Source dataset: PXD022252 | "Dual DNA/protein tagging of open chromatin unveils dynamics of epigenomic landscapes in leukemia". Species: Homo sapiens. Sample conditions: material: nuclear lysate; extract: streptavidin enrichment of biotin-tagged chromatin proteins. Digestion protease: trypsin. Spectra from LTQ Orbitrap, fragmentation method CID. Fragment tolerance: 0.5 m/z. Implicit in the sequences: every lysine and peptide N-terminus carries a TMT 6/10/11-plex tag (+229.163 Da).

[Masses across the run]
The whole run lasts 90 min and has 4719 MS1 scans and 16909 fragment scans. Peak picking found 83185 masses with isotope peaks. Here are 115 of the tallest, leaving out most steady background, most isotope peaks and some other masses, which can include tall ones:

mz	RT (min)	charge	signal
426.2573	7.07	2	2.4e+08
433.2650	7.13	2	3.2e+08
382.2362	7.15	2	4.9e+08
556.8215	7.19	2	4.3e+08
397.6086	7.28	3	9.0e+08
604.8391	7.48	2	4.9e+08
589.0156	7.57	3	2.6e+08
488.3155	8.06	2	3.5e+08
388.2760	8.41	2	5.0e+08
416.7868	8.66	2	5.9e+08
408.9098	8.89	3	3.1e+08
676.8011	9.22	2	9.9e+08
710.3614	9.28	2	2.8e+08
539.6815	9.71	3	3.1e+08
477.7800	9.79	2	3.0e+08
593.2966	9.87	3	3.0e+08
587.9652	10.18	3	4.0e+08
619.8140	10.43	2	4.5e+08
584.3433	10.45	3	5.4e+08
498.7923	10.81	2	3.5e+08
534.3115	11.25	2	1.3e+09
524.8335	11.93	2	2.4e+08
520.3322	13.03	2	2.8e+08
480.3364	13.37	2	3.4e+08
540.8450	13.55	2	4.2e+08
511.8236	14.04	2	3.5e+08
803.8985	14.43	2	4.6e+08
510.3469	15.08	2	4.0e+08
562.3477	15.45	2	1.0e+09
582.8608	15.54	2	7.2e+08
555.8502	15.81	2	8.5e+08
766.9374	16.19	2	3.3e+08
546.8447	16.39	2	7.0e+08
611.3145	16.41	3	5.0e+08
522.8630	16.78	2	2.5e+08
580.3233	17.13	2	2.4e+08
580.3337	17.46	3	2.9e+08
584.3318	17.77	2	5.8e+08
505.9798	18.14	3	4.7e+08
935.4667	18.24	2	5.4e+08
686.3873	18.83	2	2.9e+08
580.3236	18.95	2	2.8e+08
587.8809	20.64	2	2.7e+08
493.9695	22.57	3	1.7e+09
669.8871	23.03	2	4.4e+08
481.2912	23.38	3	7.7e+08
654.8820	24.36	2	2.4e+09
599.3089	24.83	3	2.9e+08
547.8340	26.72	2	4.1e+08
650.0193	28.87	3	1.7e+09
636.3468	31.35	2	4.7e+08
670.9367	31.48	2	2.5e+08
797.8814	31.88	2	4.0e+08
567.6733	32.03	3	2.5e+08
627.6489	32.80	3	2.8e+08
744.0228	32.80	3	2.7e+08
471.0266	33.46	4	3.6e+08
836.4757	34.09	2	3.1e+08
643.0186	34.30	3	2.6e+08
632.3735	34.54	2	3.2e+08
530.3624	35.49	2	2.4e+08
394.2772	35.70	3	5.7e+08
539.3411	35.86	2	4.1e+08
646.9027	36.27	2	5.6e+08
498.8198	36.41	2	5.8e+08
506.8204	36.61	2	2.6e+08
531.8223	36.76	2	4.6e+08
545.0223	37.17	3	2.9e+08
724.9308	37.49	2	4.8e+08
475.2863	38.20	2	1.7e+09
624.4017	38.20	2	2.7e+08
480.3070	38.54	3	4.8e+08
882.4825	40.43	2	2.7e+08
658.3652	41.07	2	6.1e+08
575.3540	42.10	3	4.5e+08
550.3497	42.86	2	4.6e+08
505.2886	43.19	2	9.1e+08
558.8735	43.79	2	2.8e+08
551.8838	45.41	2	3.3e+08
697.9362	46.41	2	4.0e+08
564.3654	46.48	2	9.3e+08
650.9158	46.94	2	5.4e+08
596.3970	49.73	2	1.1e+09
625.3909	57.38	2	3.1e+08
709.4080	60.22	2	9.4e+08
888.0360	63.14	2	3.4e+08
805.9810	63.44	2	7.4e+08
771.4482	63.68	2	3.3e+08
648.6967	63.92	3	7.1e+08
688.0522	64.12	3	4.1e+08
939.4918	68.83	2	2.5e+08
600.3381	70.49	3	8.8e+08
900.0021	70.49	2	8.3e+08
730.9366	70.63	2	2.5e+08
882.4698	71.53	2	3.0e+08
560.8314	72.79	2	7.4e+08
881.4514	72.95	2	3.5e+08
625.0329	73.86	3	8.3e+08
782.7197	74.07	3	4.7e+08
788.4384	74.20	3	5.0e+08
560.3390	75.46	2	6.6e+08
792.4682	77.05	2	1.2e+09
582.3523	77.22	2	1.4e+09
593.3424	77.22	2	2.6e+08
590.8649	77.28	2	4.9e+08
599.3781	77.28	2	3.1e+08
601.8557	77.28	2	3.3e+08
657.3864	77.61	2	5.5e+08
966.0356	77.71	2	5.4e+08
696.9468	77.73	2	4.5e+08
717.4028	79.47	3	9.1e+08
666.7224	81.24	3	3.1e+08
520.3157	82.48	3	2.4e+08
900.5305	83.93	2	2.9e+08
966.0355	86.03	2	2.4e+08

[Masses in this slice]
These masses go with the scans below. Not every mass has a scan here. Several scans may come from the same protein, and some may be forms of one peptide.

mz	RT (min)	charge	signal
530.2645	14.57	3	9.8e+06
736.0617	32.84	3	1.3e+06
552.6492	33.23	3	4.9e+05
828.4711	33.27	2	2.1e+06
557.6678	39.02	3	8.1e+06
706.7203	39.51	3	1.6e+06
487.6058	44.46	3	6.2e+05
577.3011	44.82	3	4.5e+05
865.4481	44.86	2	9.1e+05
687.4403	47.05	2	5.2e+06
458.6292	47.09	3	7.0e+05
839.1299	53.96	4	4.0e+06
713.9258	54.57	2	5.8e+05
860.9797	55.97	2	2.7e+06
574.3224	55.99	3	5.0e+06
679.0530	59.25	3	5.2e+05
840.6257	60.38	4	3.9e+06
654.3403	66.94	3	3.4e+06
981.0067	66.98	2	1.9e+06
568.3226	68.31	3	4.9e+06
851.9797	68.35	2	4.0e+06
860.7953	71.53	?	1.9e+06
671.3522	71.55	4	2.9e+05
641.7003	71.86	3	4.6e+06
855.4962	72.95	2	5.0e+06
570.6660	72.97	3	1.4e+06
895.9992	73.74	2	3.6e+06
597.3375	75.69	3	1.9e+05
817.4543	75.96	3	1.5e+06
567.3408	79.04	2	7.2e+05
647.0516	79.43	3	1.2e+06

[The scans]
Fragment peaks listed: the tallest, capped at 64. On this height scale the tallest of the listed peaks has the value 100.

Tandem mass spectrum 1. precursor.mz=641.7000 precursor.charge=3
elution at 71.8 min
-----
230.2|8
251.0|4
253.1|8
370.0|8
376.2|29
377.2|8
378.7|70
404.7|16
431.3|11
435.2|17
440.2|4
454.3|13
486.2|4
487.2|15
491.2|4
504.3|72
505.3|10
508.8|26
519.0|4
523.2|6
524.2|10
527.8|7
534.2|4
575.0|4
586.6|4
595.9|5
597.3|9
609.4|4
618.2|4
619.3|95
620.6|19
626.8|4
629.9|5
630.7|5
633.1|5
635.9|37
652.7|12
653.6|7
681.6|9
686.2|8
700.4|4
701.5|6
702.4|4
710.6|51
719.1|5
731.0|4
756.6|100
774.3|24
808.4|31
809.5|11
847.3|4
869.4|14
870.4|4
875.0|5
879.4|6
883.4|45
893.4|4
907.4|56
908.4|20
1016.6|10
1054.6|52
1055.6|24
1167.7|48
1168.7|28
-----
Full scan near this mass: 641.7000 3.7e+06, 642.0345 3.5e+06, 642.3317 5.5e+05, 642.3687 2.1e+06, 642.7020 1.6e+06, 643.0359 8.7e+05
Proposed peptides:
* FFLNGVFIHDQK, 0.99
Source protein: Cell cycle progression protein 1 (CCPG1, Q9ULG6)
Peak annotations: {"376.2": "y1", "378.7": "y4++", "404.7": "b5++", "435.2": "y5++", "454.3": "b6++", "486.2": "y2-H2O", "487.2": "y2-NH3", "504.3": "y2", "505.3": "y2 isotope", "508.8": "y6++", "524.2": "b2", "527.8": "b7++", "609.4": "a3", "619.3": "y3", "635.9": "prec-H2O+++", "652.7": "b9++", "700.4": "y10++", "710.6": "b10++", "774.3": "b11++ or y11++", "808.4": "b5", "809.5": "b5 isotope", "869.4": "y5", "870.4": "y5 isotope", "907.4": "b6", "908.4": "b6 isotope", "1016.6": "y6", "1054.6": "b7", "1055.6": "b7 isotope", "1167.7": "b8", "1168.7": "b8 isotope"}

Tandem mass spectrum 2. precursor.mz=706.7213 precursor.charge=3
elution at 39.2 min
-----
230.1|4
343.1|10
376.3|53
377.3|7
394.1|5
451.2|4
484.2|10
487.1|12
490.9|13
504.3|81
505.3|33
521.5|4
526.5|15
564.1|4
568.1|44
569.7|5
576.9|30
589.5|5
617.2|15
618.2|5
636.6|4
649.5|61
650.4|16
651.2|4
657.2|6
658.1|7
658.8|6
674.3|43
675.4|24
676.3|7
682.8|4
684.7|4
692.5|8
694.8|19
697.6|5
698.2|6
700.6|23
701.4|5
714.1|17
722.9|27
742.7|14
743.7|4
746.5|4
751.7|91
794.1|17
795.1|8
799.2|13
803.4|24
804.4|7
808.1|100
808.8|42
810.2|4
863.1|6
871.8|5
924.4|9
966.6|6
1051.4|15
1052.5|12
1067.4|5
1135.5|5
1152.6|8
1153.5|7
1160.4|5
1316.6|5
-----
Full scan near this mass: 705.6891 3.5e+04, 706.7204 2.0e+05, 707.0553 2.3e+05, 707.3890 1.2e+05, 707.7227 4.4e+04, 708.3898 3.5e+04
Proposed peptides:
* IPQPEEGATYEGIQK, 0.80
* LPQPEEGATYEGIQK, 0.15
The I/L forms fit the peaks equally well.
Source protein: Mitochondrial 10-formyltetrahydrofolate dehydrogenase (ALDH1L2, Q3SY69) (or a close relative)
Peak annotations (top candidate): {"343.1": "b1", "376.3": "y1", "377.3": "y1 isotope", "484.2": "y6++", "487.1": "y2-NH3", "490.9": "b7++", "504.3": "y2", "505.3": "y2 isotope", "526.5": "b8++", "568.1": "b3", "569.7": "y8++", "576.9": "b9++", "617.2": "y3", "618.2": "y3 isotope", "649.5": "b10-H2O++", "657.2": "y4-NH3", "658.1": "b10++", "674.3": "y4", "675.4": "y4 isotope", "700.6": "prec-H2O+++", "722.9": "b11++", "751.7": "b12++", "799.2": "b13-H2O++ or b13-NH3++", "803.4": "y5", "804.4": "y5 isotope", "808.1": "b13++", "871.8": "b14++", "966.6": "y6", "1051.4": "b8", "1067.4": "y7", "1135.5": "b9-NH3", "1152.6": "b9", "1153.5": "b9 isotope"}

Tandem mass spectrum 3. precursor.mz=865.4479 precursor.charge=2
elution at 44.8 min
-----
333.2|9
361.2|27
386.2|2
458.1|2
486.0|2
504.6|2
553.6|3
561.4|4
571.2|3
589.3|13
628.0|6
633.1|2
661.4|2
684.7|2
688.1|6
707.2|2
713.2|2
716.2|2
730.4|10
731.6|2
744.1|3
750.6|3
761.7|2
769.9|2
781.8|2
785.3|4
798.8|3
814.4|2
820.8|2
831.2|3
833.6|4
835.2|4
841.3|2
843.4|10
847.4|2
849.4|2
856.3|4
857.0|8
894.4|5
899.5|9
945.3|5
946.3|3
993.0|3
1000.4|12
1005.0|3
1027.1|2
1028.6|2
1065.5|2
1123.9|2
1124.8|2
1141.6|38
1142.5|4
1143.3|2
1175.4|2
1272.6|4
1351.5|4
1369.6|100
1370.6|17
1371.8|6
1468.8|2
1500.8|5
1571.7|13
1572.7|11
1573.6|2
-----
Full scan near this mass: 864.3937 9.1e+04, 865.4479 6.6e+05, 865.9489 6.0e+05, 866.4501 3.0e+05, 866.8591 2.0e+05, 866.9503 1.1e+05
Proposed peptides:
* MPMPVNTPLGSNSR, 0.99
Source protein: Nuclear receptor coactivator 6 (NCOA6, Q14686)
Peak annotations: {"333.2": "a1", "361.2": "b1", "458.1": "b2", "561.4": "a3", "589.3": "b3", "633.1": "y6", "730.4": "y7", "731.6": "y7 isotope", "785.3": "b5", "814.4": "y8-NH3", "899.5": "b6", "1000.4": "b7", "1141.6": "y11", "1142.5": "y11 isotope", "1272.6": "y12", "1369.6": "y13", "1370.6": "y13 isotope", "1468.8": "b12"}

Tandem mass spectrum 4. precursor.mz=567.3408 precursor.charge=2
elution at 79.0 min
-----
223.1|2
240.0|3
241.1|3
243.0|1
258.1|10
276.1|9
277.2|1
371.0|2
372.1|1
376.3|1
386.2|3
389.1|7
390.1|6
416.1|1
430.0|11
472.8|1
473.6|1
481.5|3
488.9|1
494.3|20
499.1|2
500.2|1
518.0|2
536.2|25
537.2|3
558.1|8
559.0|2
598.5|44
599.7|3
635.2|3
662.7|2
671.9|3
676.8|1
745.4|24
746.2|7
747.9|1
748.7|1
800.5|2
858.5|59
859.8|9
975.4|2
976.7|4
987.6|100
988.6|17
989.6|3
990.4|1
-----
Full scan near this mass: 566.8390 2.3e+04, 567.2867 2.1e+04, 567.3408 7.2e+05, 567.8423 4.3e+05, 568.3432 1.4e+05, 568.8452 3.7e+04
Proposed peptides:
* GVLVFLEQ, 0.99
Source protein: Serine--tRNA ligase, cytoplasmic (SARS1, P49591)
Peak annotations: {"258.1": "y2-H2O", "276.1": "y2", "386.2": "b2", "389.1": "y3", "536.2": "y4", "537.2": "y4 isotope", "598.5": "b4", "635.2": "y5", "745.4": "b5", "746.2": "b5 isotope", "858.5": "b6", "987.6": "b7", "988.6": "b7 isotope"}

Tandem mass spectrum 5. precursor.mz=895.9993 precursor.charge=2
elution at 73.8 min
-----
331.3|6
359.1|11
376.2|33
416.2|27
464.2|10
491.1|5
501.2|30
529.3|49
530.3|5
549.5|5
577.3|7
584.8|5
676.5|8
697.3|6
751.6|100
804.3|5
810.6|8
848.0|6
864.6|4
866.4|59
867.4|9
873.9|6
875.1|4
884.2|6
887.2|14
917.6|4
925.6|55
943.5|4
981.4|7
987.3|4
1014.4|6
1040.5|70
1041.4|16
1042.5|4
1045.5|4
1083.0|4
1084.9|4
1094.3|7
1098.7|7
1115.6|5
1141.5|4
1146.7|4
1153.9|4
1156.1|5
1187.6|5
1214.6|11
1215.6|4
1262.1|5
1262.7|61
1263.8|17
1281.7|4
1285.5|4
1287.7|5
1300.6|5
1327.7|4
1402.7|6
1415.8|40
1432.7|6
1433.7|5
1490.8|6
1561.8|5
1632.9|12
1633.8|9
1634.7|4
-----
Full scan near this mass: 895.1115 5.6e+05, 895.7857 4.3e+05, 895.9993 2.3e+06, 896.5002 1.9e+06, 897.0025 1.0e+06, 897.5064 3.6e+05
Proposed peptides:
* EGIPALDN(+0.98)FLDK, 0.99
Source protein: Elongation factor 2 (EEF2, P13639)
Peak annotations: {"331.3": "a1", "359.1": "b1", "376.2": "y1", "416.2": "b2", "501.2": "a3", "529.3": "b3", "530.3": "b3 isotope", "697.3": "b5", "751.6": "y4", "810.6": "b6", "866.4": "y5", "867.4": "y5 isotope", "887.2": "prec-H2O++", "925.6": "b7", "981.4": "y6", "1040.5": "b8", "1041.4": "b8 isotope", "1187.6": "b9", "1262.7": "y9", "1263.8": "y9 isotope", "1300.6": "b10", "1415.8": "b11", "1432.7": "y11", "1433.7": "y11 isotope"}

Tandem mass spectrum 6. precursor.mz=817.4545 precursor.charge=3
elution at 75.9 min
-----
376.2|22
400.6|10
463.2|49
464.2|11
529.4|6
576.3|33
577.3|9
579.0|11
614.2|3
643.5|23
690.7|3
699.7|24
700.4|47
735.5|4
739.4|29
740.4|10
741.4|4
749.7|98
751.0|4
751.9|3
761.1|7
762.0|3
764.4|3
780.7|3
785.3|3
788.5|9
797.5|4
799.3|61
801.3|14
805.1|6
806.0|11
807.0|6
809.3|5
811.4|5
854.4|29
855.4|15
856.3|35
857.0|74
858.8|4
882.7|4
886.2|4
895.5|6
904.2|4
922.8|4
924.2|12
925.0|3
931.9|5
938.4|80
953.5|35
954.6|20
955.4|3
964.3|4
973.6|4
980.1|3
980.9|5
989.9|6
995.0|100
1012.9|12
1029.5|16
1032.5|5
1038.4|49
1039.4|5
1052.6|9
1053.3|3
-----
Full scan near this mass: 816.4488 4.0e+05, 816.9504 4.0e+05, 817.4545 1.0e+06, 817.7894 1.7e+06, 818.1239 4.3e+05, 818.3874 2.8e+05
Proposed peptides:
* LRGEDQEVELVVDYISK, 0.99
Source protein: Mitochondrial 10-formyltetrahydrofolate dehydrogenase (ALDH1L2, Q3SY69)
Peak annotations: {"376.2": "y1", "400.6": "b5++", "463.2": "y2", "464.2": "y2 isotope", "576.3": "y3", "577.3": "y3 isotope", "579.0": "b8++", "643.5": "b9++", "699.7": "b10++", "739.4": "y4", "740.4": "y4 isotope", "749.7": "b11++", "799.3": "b12++", "854.4": "y5", "855.4": "y5 isotope", "856.3": "b13++", "938.4": "b14++", "953.5": "y6", "954.6": "y6 isotope", "995.0": "b15++", "1038.4": "b16++", "1052.6": "y7"}

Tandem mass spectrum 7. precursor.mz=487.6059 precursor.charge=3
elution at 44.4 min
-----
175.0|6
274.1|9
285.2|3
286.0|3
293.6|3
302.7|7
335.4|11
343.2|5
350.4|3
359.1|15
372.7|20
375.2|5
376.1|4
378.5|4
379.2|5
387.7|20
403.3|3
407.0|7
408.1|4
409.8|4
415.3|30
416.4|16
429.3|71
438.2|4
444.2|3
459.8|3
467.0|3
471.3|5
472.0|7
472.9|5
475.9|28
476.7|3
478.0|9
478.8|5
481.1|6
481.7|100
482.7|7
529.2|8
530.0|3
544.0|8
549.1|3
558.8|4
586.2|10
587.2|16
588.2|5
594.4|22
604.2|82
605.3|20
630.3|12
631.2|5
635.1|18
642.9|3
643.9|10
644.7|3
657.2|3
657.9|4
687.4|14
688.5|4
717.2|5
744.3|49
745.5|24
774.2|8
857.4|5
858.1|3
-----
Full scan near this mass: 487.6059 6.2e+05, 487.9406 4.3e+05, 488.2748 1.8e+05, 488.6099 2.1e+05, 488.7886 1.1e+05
Proposed peptides:
* LWTGGLDNTVR, 0.99
Source protein: Transducin-like enhancer protein 1 (TLE1, Q04724) (or a close relative)
Peak annotations: {"175.0": "y1", "274.1": "y2", "302.7": "y5++", "343.2": "b1", "359.1": "y6++", "372.7": "b5++", "375.2": "y3", "387.7": "y7++", "429.3": "b6++", "478.0": "b7-H2O++", "481.7": "prec-H2O+++", "529.2": "b2", "530.0": "b2 isotope", "586.2": "y5-H2O", "587.2": "y5-NH3", "588.2": "y5-NH3 isotope", "594.4": "b9++", "604.2": "y5", "605.3": "y5 isotope", "630.3": "b3", "631.2": "b3 isotope", "643.9": "b10++", "687.4": "b4", "688.5": "b4 isotope", "717.2": "y6", "744.3": "b5", "745.5": "b5 isotope", "857.4": "b6"}

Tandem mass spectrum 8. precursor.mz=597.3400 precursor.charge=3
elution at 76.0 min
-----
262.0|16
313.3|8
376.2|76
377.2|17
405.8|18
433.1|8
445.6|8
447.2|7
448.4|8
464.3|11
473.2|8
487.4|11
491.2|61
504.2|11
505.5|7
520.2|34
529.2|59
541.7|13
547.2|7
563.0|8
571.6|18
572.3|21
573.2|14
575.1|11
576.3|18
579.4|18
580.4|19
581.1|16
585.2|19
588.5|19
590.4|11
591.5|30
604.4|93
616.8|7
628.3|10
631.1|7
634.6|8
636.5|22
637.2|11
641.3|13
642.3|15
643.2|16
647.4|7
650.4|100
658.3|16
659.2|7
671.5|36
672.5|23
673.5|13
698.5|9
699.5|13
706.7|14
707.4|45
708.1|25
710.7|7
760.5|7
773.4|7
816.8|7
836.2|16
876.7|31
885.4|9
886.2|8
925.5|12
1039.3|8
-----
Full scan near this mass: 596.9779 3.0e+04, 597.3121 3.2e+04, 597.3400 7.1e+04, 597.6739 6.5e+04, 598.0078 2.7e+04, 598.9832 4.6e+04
Relative to scan 5, the neutral mass is about 0.99 Da lighter. Recurring here: scan 5's b3, b7 and y1.
Proposed peptides:
* EGIPALDNFLDK, 0.99
Source protein: Elongation factor 2 (EEF2, P13639)
Peak annotations: {"376.2": "y1", "377.2": "y1 isotope", "405.8": "b6++", "473.2": "y2-H2O", "491.2": "y2", "520.2": "b8++", "529.2": "b3", "547.2": "y7++", "591.5": "prec-H2O+++", "604.4": "y3", "641.3": "b10-H2O++", "650.4": "b10++", "707.4": "y11-H2O++ or b11++", "925.5": "b7"}

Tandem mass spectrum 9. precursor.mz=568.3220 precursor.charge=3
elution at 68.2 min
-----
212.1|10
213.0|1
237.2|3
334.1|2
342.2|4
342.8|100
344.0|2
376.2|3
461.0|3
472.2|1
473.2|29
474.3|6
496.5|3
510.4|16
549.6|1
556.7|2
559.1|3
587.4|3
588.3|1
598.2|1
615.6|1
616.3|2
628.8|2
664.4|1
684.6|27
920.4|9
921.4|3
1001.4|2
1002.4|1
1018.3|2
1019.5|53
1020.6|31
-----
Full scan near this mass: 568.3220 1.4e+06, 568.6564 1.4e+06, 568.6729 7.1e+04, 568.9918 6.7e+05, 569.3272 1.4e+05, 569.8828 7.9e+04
Proposed peptides:
* LFWEDVPNPK, 0.99
Source protein: Leptin receptor (LEPR, P48357)
Peak annotations: {"237.2": "y2++", "342.8": "y4++", "376.2": "y1", "461.0": "b5++", "473.2": "y2", "474.3": "y2 isotope", "510.4": "b6++", "587.4": "y3", "588.3": "y3 isotope", "684.6": "y4", "920.4": "b5", "921.4": "b5 isotope", "1019.5": "b6", "1020.6": "b6 isotope"}

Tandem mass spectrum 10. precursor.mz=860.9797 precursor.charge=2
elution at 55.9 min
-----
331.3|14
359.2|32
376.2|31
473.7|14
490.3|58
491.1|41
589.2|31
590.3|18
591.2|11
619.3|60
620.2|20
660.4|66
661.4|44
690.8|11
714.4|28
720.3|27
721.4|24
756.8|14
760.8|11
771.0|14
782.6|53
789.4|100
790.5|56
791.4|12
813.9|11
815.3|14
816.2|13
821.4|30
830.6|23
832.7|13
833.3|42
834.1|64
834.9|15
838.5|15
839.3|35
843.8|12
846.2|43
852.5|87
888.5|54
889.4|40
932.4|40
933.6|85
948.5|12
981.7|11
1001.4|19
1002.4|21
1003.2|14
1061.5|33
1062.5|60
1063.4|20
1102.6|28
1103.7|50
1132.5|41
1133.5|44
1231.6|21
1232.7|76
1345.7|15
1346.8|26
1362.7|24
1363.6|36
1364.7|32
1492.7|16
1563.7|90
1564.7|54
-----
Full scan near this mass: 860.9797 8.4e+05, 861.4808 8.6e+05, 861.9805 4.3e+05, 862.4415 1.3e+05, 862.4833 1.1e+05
Proposed peptides:
* EMETLVEAVNK, 0.99
Source protein: Transcriptional repressor NF-X1 (NFX1, Q12986)
Peak annotations: {"331.3": "a1", "359.2": "b1", "376.2": "y1", "490.3": "y2 or b2", "589.2": "y3", "619.3": "b3", "620.2": "b3 isotope", "660.4": "y4", "720.3": "b4", "789.4": "y5", "790.5": "y5 isotope", "815.3": "b5-H2O", "833.3": "b5", "888.5": "y6", "932.4": "b6", "1001.4": "y7", "1061.5": "b7", "1102.6": "y8", "1132.5": "b8", "1231.6": "y9 or b9", "1345.7": "b10", "1362.7": "y10"}

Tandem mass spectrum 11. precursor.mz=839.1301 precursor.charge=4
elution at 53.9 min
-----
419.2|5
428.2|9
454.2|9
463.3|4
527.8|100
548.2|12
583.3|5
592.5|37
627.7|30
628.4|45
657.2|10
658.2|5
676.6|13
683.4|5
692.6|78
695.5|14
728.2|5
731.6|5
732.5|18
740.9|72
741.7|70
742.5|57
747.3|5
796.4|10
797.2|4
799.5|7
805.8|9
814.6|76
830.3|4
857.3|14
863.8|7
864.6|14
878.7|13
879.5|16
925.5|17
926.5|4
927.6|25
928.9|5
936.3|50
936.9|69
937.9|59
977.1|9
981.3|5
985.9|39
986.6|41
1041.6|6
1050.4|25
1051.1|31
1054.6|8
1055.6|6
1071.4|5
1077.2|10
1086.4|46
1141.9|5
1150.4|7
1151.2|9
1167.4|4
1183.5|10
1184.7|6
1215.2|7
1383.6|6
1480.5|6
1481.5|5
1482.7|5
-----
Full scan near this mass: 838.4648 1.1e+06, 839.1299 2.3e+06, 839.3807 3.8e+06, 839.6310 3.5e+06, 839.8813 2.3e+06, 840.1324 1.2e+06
Proposed peptides:
* VVVPATEEEAEVDEFPTDGEM(+15.99)SAQEEDR, 0.99
Source protein: Pescadillo homolog (PES1, O00541)
Peak annotations: {"419.2": "y3", "548.2": "y4", "676.6": "y5", "692.6": "y12++ or b11++", "695.5": "b5", "740.9": "y13++", "747.3": "y6", "796.4": "b6", "797.2": "b6 isotope", "805.8": "y14-H2O++ or y14-NH3++", "814.6": "y14++", "878.7": "y15++", "925.5": "b7", "926.5": "b7 isotope", "927.6": "y16-H2O++", "936.3": "y16++", "977.1": "b16-H2O++ or y17-H2O++", "981.3": "y8", "985.9": "y17++ or b16++", "1041.6": "y18-H2O++", "1050.4": "y18++", "1054.6": "b8", "1055.6": "b8 isotope", "1077.2": "y19-H2O++", "1086.4": "y19++", "1183.5": "b9", "1184.7": "b9 isotope", "1215.2": "y21++", "1383.6": "y12", "1480.5": "y13", "1481.5": "y13 isotope"}

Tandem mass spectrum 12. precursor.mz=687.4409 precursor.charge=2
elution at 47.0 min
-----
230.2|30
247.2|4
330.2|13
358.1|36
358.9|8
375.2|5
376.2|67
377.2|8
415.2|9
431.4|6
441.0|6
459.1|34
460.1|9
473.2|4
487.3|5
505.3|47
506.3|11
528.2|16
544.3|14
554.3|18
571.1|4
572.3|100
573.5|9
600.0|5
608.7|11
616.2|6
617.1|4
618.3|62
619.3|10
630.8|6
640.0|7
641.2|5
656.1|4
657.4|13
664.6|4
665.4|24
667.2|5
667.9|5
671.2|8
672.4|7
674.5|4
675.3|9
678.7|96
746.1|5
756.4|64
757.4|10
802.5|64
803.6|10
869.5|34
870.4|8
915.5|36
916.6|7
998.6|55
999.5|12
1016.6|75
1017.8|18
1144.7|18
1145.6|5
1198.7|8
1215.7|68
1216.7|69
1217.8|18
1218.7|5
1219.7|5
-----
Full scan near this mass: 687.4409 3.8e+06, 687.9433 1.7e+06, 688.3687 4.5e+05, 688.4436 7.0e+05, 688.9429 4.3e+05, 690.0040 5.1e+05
Proposed peptides:
* QTLLALEK, 0.98
Source protein: Mitotic checkpoint serine/threonine-protein kinase BUB1 beta (BUB1B, O60566)
Peak annotations: {"330.2": "a1", "358.1": "b1", "376.2": "y1", "377.2": "y1 isotope", "431.4": "a2", "459.1": "b2", "460.1": "b2 isotope", "487.3": "y2-H2O", "505.3": "y2", "506.3": "y2 isotope", "544.3": "a3", "554.3": "b3-H2O", "572.3": "b3", "573.5": "b3 isotope", "618.3": "y3", "619.3": "y3 isotope", "657.4": "a4", "678.7": "prec-H2O++", "756.4": "b5", "757.4": "b5 isotope", "802.5": "y5", "803.6": "y5 isotope", "869.5": "b6", "870.4": "b6 isotope", "915.5": "y6", "916.6": "y6 isotope", "998.6": "b7", "1016.6": "y7", "1017.8": "y7 isotope"}

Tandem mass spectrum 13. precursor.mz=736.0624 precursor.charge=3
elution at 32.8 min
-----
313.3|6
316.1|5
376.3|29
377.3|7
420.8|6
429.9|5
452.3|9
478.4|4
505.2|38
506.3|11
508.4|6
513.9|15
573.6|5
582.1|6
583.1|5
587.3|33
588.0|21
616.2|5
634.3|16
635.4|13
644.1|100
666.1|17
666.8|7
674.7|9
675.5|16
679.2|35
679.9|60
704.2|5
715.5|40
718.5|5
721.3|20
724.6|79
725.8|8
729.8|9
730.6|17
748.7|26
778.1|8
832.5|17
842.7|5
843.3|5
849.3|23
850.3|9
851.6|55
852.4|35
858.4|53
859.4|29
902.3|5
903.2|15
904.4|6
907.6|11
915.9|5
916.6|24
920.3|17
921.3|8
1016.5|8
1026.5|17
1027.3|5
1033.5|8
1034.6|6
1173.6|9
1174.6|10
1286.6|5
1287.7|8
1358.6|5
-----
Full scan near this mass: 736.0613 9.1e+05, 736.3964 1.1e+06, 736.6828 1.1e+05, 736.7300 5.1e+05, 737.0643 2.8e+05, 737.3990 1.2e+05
Proposed peptides:
* SPTQSQPAFLATNEEK, 0.99
Source protein: Coiled-coil domain-containing protein 14 (CCDC14, Q49A88)
Peak annotations: {"376.3": "y1", "377.3": "y1 isotope", "505.2": "y2", "506.3": "y2 isotope", "513.9": "b8++", "587.3": "b9++", "616.2": "y3-H2O", "634.3": "y3", "644.1": "b10++", "674.7": "y10++", "679.2": "b11++", "729.8": "b12++ or y11-H2O++", "778.1": "b13-H2O++", "832.5": "y5-NH3", "849.3": "y5", "850.3": "y5 isotope", "851.6": "b14++", "858.4": "b6", "859.4": "b6 isotope", "915.9": "b15++", "920.3": "y6", "921.3": "y6 isotope", "1016.5": "y7-NH3", "1026.5": "b8", "1027.3": "b8 isotope", "1033.5": "y7", "1034.6": "y7 isotope", "1173.6": "b9", "1286.6": "b10"}

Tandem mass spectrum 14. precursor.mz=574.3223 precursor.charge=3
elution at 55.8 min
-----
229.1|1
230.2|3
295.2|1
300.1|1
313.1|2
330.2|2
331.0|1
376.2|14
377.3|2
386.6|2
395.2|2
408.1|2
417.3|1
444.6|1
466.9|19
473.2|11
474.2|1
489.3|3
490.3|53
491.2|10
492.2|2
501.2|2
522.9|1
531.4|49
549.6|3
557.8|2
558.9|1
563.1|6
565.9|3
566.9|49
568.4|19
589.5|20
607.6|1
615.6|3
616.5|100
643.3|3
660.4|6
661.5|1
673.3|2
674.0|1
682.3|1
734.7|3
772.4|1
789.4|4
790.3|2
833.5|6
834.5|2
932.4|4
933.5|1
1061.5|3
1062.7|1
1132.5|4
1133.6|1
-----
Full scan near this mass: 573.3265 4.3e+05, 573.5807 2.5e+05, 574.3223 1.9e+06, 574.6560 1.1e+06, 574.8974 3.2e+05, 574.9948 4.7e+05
The same neutral mass as scan 10, in a different charge state and at about the same time. Shared peaks include scan 10's b5, b6, b7, b8, y1, y3, y4 and y5.
Proposed peptides:
* EMETLVEAVNK, 0.99
Source protein: Transcriptional repressor NF-X1 (NFX1, Q12986)
Peak annotations: {"376.2": "y1", "377.3": "y1 isotope", "395.2": "y5++", "466.9": "b6++", "473.2": "y2-NH3 or b2-NH3", "490.3": "b2 or y2", "531.4": "b7++", "557.8": "b8-H2O++", "566.9": "b8++", "568.4": "prec-H2O+++", "589.5": "y3", "616.5": "y9++ or b9++", "643.3": "y4-NH3", "660.4": "y4", "661.5": "y4 isotope", "789.4": "y5", "790.3": "y5 isotope", "833.5": "b5", "834.5": "b5 isotope", "932.4": "b6", "933.5": "b6 isotope", "1061.5": "b7", "1062.7": "b7 isotope", "1132.5": "b8", "1133.6": "b8 isotope"}

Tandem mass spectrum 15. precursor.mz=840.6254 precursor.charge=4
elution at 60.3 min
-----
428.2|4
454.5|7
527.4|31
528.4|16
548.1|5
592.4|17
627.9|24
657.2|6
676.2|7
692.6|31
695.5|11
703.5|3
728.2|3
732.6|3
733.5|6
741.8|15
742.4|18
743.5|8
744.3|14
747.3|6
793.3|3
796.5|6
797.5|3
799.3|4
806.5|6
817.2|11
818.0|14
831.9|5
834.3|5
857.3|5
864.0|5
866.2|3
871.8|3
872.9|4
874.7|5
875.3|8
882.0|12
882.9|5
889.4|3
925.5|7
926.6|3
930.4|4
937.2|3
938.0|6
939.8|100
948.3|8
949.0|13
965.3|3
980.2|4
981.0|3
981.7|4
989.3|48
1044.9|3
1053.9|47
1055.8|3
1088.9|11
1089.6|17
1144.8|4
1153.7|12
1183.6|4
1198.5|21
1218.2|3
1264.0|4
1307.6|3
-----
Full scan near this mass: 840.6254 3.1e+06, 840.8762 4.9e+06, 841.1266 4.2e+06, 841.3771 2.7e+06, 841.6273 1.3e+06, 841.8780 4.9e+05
Compared with scan 11, this peptide measures about 5.98 Da heavier. The peaks in common include that scan's b5, b6, b7, b9, y5 and y6. Shifted by that mass, divided by the ion's charge: scan 11's y13++ to 744.3, y15++ to 882.0, y16++ to 939.8, y18++ to 1053.9, y21++ to 1218.2.
Proposed peptides:
* VVVPATEEEAEVDEFPTDGEMSAQEEDR and a sodium ion in place of a proton (+21.982 Da), position not fixed by the fragments, 0.90
Source protein: Pescadillo homolog (PES1, O00541)
Peak annotations: {"428.2": "b2", "527.4": "b3", "592.4": "b9++", "627.9": "b10++", "676.2": "y5", "692.6": "b11++", "695.5": "b5", "744.3": "y13++", "747.3": "y6", "796.5": "b6", "797.5": "b6 isotope", "817.2": "y14++ or y7-NH3", "834.3": "y7", "864.0": "b14++", "882.0": "y15++", "925.5": "b7", "926.6": "b7 isotope", "939.8": "y16++", "965.3": "y8", "989.3": "y17++", "1053.9": "y18++", "1088.9": "y19++", "1153.7": "y20++", "1183.6": "b9", "1198.5": "b20++", "1218.2": "y21++"}

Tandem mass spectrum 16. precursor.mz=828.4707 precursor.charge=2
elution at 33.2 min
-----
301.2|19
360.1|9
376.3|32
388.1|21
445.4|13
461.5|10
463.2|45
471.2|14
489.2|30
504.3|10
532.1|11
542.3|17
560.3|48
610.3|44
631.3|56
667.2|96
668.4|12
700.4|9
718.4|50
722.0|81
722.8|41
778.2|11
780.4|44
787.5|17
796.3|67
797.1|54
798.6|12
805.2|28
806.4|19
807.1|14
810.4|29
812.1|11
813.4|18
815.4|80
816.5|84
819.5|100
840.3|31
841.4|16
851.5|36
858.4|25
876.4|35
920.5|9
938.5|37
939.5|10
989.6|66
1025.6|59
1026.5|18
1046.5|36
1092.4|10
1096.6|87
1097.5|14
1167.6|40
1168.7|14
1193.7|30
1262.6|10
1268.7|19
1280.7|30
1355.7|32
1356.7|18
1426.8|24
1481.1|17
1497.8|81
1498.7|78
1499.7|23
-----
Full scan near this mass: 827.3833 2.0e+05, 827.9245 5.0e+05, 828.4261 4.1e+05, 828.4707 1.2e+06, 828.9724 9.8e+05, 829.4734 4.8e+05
Proposed peptides:
* ASTAASSALGFSK, 0.99
Source protein: Histone-lysine N-methyltransferase NSD2 (NSD2, O96028)
Peak annotations: {"301.2": "b1", "360.1": "a2", "376.3": "y1", "388.1": "b2", "463.2": "y2", "471.2": "b3-H2O", "489.2": "b3", "504.3": "y8-H2O++", "542.3": "b4-H2O", "560.3": "b4", "610.3": "y3", "631.3": "b5", "667.2": "y4", "668.4": "y4 isotope", "700.4": "b6-H2O", "718.4": "b6", "780.4": "y5", "805.2": "b7", "819.5": "prec-H2O++", "851.5": "y6", "858.4": "b8-H2O", "876.4": "b8", "920.5": "y7-H2O", "938.5": "y7", "939.5": "y7 isotope", "989.6": "b9", "1025.6": "y8", "1026.5": "y8 isotope", "1046.5": "b10", "1096.6": "y9", "1097.5": "y9 isotope", "1167.6": "y10", "1168.7": "y10 isotope", "1193.7": "b11", "1262.6": "b12-H2O", "1268.7": "y11", "1280.7": "b12", "1355.7": "y12", "1356.7": "y12 isotope"}

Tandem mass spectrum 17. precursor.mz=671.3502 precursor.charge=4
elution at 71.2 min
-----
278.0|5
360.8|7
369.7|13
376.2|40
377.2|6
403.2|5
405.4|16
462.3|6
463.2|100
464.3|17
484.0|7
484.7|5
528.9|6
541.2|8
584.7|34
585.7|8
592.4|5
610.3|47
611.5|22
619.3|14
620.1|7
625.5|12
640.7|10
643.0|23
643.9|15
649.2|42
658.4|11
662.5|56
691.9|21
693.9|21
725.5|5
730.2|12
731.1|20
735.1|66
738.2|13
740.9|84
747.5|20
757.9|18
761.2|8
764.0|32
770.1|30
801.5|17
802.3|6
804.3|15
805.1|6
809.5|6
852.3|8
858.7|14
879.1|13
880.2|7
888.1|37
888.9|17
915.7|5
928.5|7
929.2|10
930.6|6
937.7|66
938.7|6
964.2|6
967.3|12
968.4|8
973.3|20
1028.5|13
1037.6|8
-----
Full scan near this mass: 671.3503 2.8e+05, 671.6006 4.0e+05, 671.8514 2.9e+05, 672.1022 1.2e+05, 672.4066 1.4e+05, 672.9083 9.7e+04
Proposed peptides:
* LGLAYGYNSQYDEAVAQFSK, 0.99
Source protein: Nuclear autoantigenic sperm protein (NASP, P49321)
Peak annotations: {"369.7": "y4++", "376.2": "y1", "377.2": "y1 isotope", "405.4": "y5++", "463.2": "y2", "464.3": "y2 isotope", "592.4": "y3-H2O", "610.3": "y3", "611.5": "y3 isotope", "649.2": "b10++", "693.9": "y10++", "730.2": "b11++", "738.2": "y4", "747.5": "b5", "757.9": "y11++", "801.5": "y12++", "804.3": "b6", "809.5": "y5", "852.3": "b13++", "858.7": "y13++", "879.1": "b14-H2O++", "888.1": "b14++", "928.5": "b15-H2O++", "937.7": "b15++", "967.3": "b7", "973.3": "b16++"}

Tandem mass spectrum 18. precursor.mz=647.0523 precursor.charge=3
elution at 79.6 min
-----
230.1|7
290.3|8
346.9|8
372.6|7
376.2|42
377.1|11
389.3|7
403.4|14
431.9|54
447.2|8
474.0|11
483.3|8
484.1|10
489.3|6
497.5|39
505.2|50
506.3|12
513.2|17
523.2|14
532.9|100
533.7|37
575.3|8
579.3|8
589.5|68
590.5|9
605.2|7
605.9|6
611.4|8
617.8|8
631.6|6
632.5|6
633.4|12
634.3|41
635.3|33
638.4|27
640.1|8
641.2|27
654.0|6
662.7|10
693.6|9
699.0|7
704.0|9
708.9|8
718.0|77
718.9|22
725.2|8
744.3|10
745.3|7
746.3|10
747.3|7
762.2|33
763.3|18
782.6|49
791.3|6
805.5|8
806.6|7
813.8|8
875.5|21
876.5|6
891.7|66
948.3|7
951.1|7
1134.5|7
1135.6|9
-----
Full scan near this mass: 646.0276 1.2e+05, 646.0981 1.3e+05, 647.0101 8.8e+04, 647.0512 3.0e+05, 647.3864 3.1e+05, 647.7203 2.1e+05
Proposed peptides:
* VLHLIGMALQEEK, 0.99
Source protein: E3 ubiquitin-protein ligase UBR2 (UBR2, Q8IWV8)
Peak annotations: {"290.3": "b3++", "346.9": "b4++", "376.2": "y1", "377.1": "y1 isotope", "403.4": "b5++", "431.9": "b6++", "474.0": "y6++", "497.5": "b7++", "505.2": "y2", "506.3": "y2 isotope", "532.9": "b8++", "579.3": "b3", "589.5": "b9++", "634.3": "y3", "641.2": "prec-H2O+++", "708.9": "b11-H2O++", "718.0": "b11++", "744.3": "y4-H2O", "762.2": "y4", "763.3": "y4 isotope", "782.6": "b12++", "805.5": "b5", "875.5": "y5", "876.5": "y5 isotope", "1134.5": "y8"}

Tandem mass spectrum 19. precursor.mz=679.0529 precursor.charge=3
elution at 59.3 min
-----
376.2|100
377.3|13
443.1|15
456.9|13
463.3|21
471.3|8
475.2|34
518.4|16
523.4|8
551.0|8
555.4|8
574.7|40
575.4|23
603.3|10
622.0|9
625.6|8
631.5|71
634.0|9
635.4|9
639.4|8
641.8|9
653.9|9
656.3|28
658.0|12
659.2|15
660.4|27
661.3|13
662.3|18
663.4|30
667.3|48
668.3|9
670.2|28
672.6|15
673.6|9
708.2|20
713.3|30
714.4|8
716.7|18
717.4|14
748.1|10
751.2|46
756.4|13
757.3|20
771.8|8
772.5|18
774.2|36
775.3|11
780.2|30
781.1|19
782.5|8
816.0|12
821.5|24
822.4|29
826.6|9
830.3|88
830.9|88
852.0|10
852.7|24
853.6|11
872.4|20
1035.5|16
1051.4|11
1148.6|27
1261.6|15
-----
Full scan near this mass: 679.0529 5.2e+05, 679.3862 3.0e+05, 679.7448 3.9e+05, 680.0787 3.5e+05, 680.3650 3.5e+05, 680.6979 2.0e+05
Proposed peptides:
* EIEN(+0.98)GVYLINGQVK, 0.55
Source protein: Protein odr-4 homolog (ODR4, Q5SWX8), if the peptide is right
Peak annotations: {"376.2": "y1", "377.3": "y1 isotope", "475.2": "y2", "518.4": "b7++", "574.7": "b8++", "603.3": "y3", "631.5": "b9++", "660.4": "y4", "661.3": "y4 isotope", "756.4": "b5-NH3 or y5-H2O", "771.8": "b12-H2O++", "774.2": "y5", "775.3": "y5 isotope", "782.5": "y12++", "821.5": "b13-H2O++", "830.3": "b13++", "872.4": "b6", "1035.5": "b7", "1148.6": "b8", "1261.6": "b9"}

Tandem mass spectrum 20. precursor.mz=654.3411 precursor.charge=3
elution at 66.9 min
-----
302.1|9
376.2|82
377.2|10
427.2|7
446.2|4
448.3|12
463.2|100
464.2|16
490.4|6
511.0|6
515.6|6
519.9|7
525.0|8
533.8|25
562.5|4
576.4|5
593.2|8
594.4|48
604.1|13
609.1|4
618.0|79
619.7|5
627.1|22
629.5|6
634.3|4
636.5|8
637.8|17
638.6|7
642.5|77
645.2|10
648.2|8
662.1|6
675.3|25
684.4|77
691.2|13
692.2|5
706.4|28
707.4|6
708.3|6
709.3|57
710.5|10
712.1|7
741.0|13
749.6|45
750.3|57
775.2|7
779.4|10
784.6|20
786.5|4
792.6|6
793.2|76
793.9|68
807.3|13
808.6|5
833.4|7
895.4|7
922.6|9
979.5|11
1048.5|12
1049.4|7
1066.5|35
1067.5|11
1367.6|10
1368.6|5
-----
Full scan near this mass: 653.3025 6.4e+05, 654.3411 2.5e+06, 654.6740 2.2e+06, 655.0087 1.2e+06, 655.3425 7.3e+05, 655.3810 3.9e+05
Proposed peptides:
* YSLLTDGSWDMSK, 0.99
Source protein: 3'-5' exoribonuclease 1 (ERI1, Q8IV48)
Peak annotations: {"376.2": "y1", "377.2": "y1 isotope", "446.2": "y2-NH3", "448.3": "y5++", "463.2": "y2", "464.2": "y2 isotope", "490.4": "b7++", "525.0": "b8-H2O++", "533.8": "b8++", "593.2": "b3", "594.4": "y3", "618.0": "b9-H2O++", "627.1": "b9++", "675.3": "b10-H2O++", "684.4": "b10++", "691.2": "y4-H2O", "706.4": "b4", "707.4": "b4 isotope", "709.3": "y4", "710.5": "y4 isotope", "750.3": "b11++", "779.4": "a5", "784.6": "b12-H2O++ or y12++", "793.2": "b12++", "807.3": "b5", "895.4": "y5", "922.6": "b6", "979.5": "b7", "1048.5": "b8-H2O", "1049.4": "b8-H2O isotope", "1066.5": "b8", "1067.5": "b8 isotope", "1367.6": "b10"}

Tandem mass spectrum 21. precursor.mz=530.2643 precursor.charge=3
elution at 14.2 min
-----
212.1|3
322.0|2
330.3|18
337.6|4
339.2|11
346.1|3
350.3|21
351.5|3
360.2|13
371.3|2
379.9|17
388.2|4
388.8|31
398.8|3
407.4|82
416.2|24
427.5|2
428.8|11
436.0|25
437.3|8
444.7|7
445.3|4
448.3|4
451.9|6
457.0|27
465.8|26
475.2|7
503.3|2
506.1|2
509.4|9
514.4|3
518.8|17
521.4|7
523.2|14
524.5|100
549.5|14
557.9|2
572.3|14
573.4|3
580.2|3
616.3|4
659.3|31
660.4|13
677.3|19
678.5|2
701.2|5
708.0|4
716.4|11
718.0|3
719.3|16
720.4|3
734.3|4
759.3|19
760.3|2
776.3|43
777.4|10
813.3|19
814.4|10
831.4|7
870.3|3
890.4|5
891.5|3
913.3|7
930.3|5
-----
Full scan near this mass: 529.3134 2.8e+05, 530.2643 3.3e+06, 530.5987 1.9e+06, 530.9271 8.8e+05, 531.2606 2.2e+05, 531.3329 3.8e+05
Proposed peptides: no confident match

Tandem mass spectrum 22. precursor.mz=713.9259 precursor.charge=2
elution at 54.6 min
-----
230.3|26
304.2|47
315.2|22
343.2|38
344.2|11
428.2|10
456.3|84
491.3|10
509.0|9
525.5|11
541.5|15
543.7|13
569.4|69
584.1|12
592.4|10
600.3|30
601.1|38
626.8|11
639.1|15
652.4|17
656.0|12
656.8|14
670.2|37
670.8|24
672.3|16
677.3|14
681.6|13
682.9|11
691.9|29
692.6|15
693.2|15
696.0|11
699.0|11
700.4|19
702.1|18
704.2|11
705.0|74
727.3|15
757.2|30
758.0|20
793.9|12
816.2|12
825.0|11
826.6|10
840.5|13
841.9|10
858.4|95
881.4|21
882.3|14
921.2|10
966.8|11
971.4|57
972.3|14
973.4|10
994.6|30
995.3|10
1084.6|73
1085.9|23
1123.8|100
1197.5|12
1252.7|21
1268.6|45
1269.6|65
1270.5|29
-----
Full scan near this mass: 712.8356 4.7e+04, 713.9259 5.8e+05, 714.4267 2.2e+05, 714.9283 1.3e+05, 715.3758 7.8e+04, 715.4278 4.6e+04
Proposed peptides:
* LLLTGPGLEER, 0.99
Source protein: Leucine-rich repeat-containing protein 47 (LRRC47, Q8N1G4)
Peak annotations: {"304.2": "y2", "315.2": "a1", "343.2": "b1", "428.2": "a2", "456.3": "b2", "541.5": "a3", "569.4": "b3", "652.4": "b4-H2O", "670.2": "b4", "700.4": "y6", "705.0": "prec-H2O++", "727.3": "b5", "757.2": "y7", "858.4": "y8", "881.4": "b7", "882.3": "b7 isotope", "971.4": "y9", "972.3": "y9 isotope", "994.6": "b8", "1084.6": "y10", "1123.8": "b9", "1252.7": "b10"}

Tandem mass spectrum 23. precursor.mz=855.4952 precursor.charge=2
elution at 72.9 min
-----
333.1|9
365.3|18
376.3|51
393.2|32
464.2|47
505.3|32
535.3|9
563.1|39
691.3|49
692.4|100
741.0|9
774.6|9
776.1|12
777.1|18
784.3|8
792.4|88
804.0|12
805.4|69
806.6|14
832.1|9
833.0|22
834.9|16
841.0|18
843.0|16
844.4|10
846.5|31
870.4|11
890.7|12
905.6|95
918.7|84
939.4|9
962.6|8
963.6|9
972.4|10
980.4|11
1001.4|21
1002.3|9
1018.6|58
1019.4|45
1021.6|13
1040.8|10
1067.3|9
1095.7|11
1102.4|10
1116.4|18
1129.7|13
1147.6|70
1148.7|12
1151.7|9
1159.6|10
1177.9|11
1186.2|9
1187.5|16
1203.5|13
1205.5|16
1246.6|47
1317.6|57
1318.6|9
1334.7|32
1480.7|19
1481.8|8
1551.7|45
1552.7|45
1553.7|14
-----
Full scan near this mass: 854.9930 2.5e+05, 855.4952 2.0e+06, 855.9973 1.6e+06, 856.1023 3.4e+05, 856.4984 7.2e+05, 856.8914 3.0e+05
Proposed peptides:
* YAVEILTWEK, 0.99
Source protein: E3 ubiquitin-protein ligase UBR2 (UBR2, Q8IWV8)
Peak annotations: {"365.3": "a1", "376.3": "y1", "393.2": "b1", "464.2": "b2", "505.3": "y2", "535.3": "a3", "563.1": "b3", "691.3": "y3", "692.4": "b4", "792.4": "y4", "805.4": "b5", "846.5": "prec-H2O++", "905.6": "y5", "918.7": "b6", "1001.4": "b7-H2O or y6-NH3", "1018.6": "y6", "1129.7": "y7-H2O", "1147.6": "y7", "1148.7": "y7 isotope", "1187.5": "b8-H2O", "1205.5": "b8", "1246.6": "y8", "1317.6": "y9", "1318.6": "y9 isotope", "1334.7": "b9"}

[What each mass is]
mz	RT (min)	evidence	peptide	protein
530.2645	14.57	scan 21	not assigned	-
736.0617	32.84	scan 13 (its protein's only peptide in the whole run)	SPTQSQPAFLATNEEK	CCDC14 (rests on one peptide)
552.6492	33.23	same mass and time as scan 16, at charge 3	ASTAASSALGFSK	NSD2
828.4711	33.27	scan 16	ASTAASSALGFSK	NSD2
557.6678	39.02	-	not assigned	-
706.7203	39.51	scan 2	IPQPEEGATYEGIQK (I or L uncertain)	ALDH1L2 (or a close relative)
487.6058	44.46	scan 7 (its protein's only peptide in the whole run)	LWTGGLDNTVR	TLE1 (or a close relative) (rests on one peptide)
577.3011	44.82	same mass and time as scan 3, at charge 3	MPMPVNTPLGSNSR	NCOA6
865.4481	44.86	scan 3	MPMPVNTPLGSNSR	NCOA6
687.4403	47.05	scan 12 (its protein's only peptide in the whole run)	QTLLALEK	BUB1B (rests on one peptide)
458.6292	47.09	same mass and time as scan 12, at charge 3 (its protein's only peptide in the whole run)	QTLLALEK	BUB1B (rests on one peptide)
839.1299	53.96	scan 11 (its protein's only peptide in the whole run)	VVVPATEEEAEVDEFPTDGEM(+15.99)SAQEEDR	PES1 (rests on one peptide)
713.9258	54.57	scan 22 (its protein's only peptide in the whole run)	LLLTGPGLEER	LRRC47 (rests on one peptide)
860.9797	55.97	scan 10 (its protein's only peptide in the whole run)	EMETLVEAVNK	NFX1 (rests on one peptide)
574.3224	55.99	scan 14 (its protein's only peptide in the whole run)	EMETLVEAVNK	NFX1 (rests on one peptide)
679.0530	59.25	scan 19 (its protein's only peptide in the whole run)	EIEN(+0.98)GVYLINGQVK (uncertain)	ODR4, if the peptide is right (rests on one peptide)
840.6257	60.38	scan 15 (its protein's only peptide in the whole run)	VVVPATEEEAEVDEFPTDGEMSAQEEDR + a sodium ion in place of a proton (+21.982 Da) (site open)	PES1 (rests on one peptide)
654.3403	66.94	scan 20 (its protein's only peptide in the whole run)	YSLLTDGSWDMSK	ERI1 (rests on one peptide)
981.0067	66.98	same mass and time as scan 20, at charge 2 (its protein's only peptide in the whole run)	YSLLTDGSWDMSK	ERI1 (rests on one peptide)
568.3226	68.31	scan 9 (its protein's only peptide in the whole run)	LFWEDVPNPK	LEPR (rests on one peptide)
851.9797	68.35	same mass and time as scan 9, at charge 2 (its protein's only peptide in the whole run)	LFWEDVPNPK	LEPR (rests on one peptide)
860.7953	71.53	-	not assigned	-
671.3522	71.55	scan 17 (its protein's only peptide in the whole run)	LGLAYGYNSQYDEAVAQFSK	NASP (rests on one peptide)
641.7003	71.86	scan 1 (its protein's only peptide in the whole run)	FFLNGVFIHDQK	CCPG1 (rests on one peptide)
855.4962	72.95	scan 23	YAVEILTWEK	UBR2
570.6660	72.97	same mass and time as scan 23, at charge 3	YAVEILTWEK	UBR2
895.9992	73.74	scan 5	EGIPALDN(+0.98)FLDK	EEF2
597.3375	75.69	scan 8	EGIPALDNFLDK	EEF2
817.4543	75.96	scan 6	LRGEDQEVELVVDYISK	ALDH1L2
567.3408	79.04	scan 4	GVLVFLEQ	SARS1
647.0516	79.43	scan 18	VLHLIGMALQEEK	UBR2

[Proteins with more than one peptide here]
- Scans 2 and 6: 2 peptides of Mitochondrial 10-formyltetrahydrofolate dehydrogenase (ALDH1L2, Q3SY69). These scans cover residues 213-227 and 416-432 of its 923 residues. 1 of the peptides could also come from a close relative.
- Scans 18 and 23: 2 peptides of E3 ubiquitin-protein ligase UBR2 (UBR2, Q8IWV8). These scans cover residues 201-210 and 924-936 of its 1755 residues.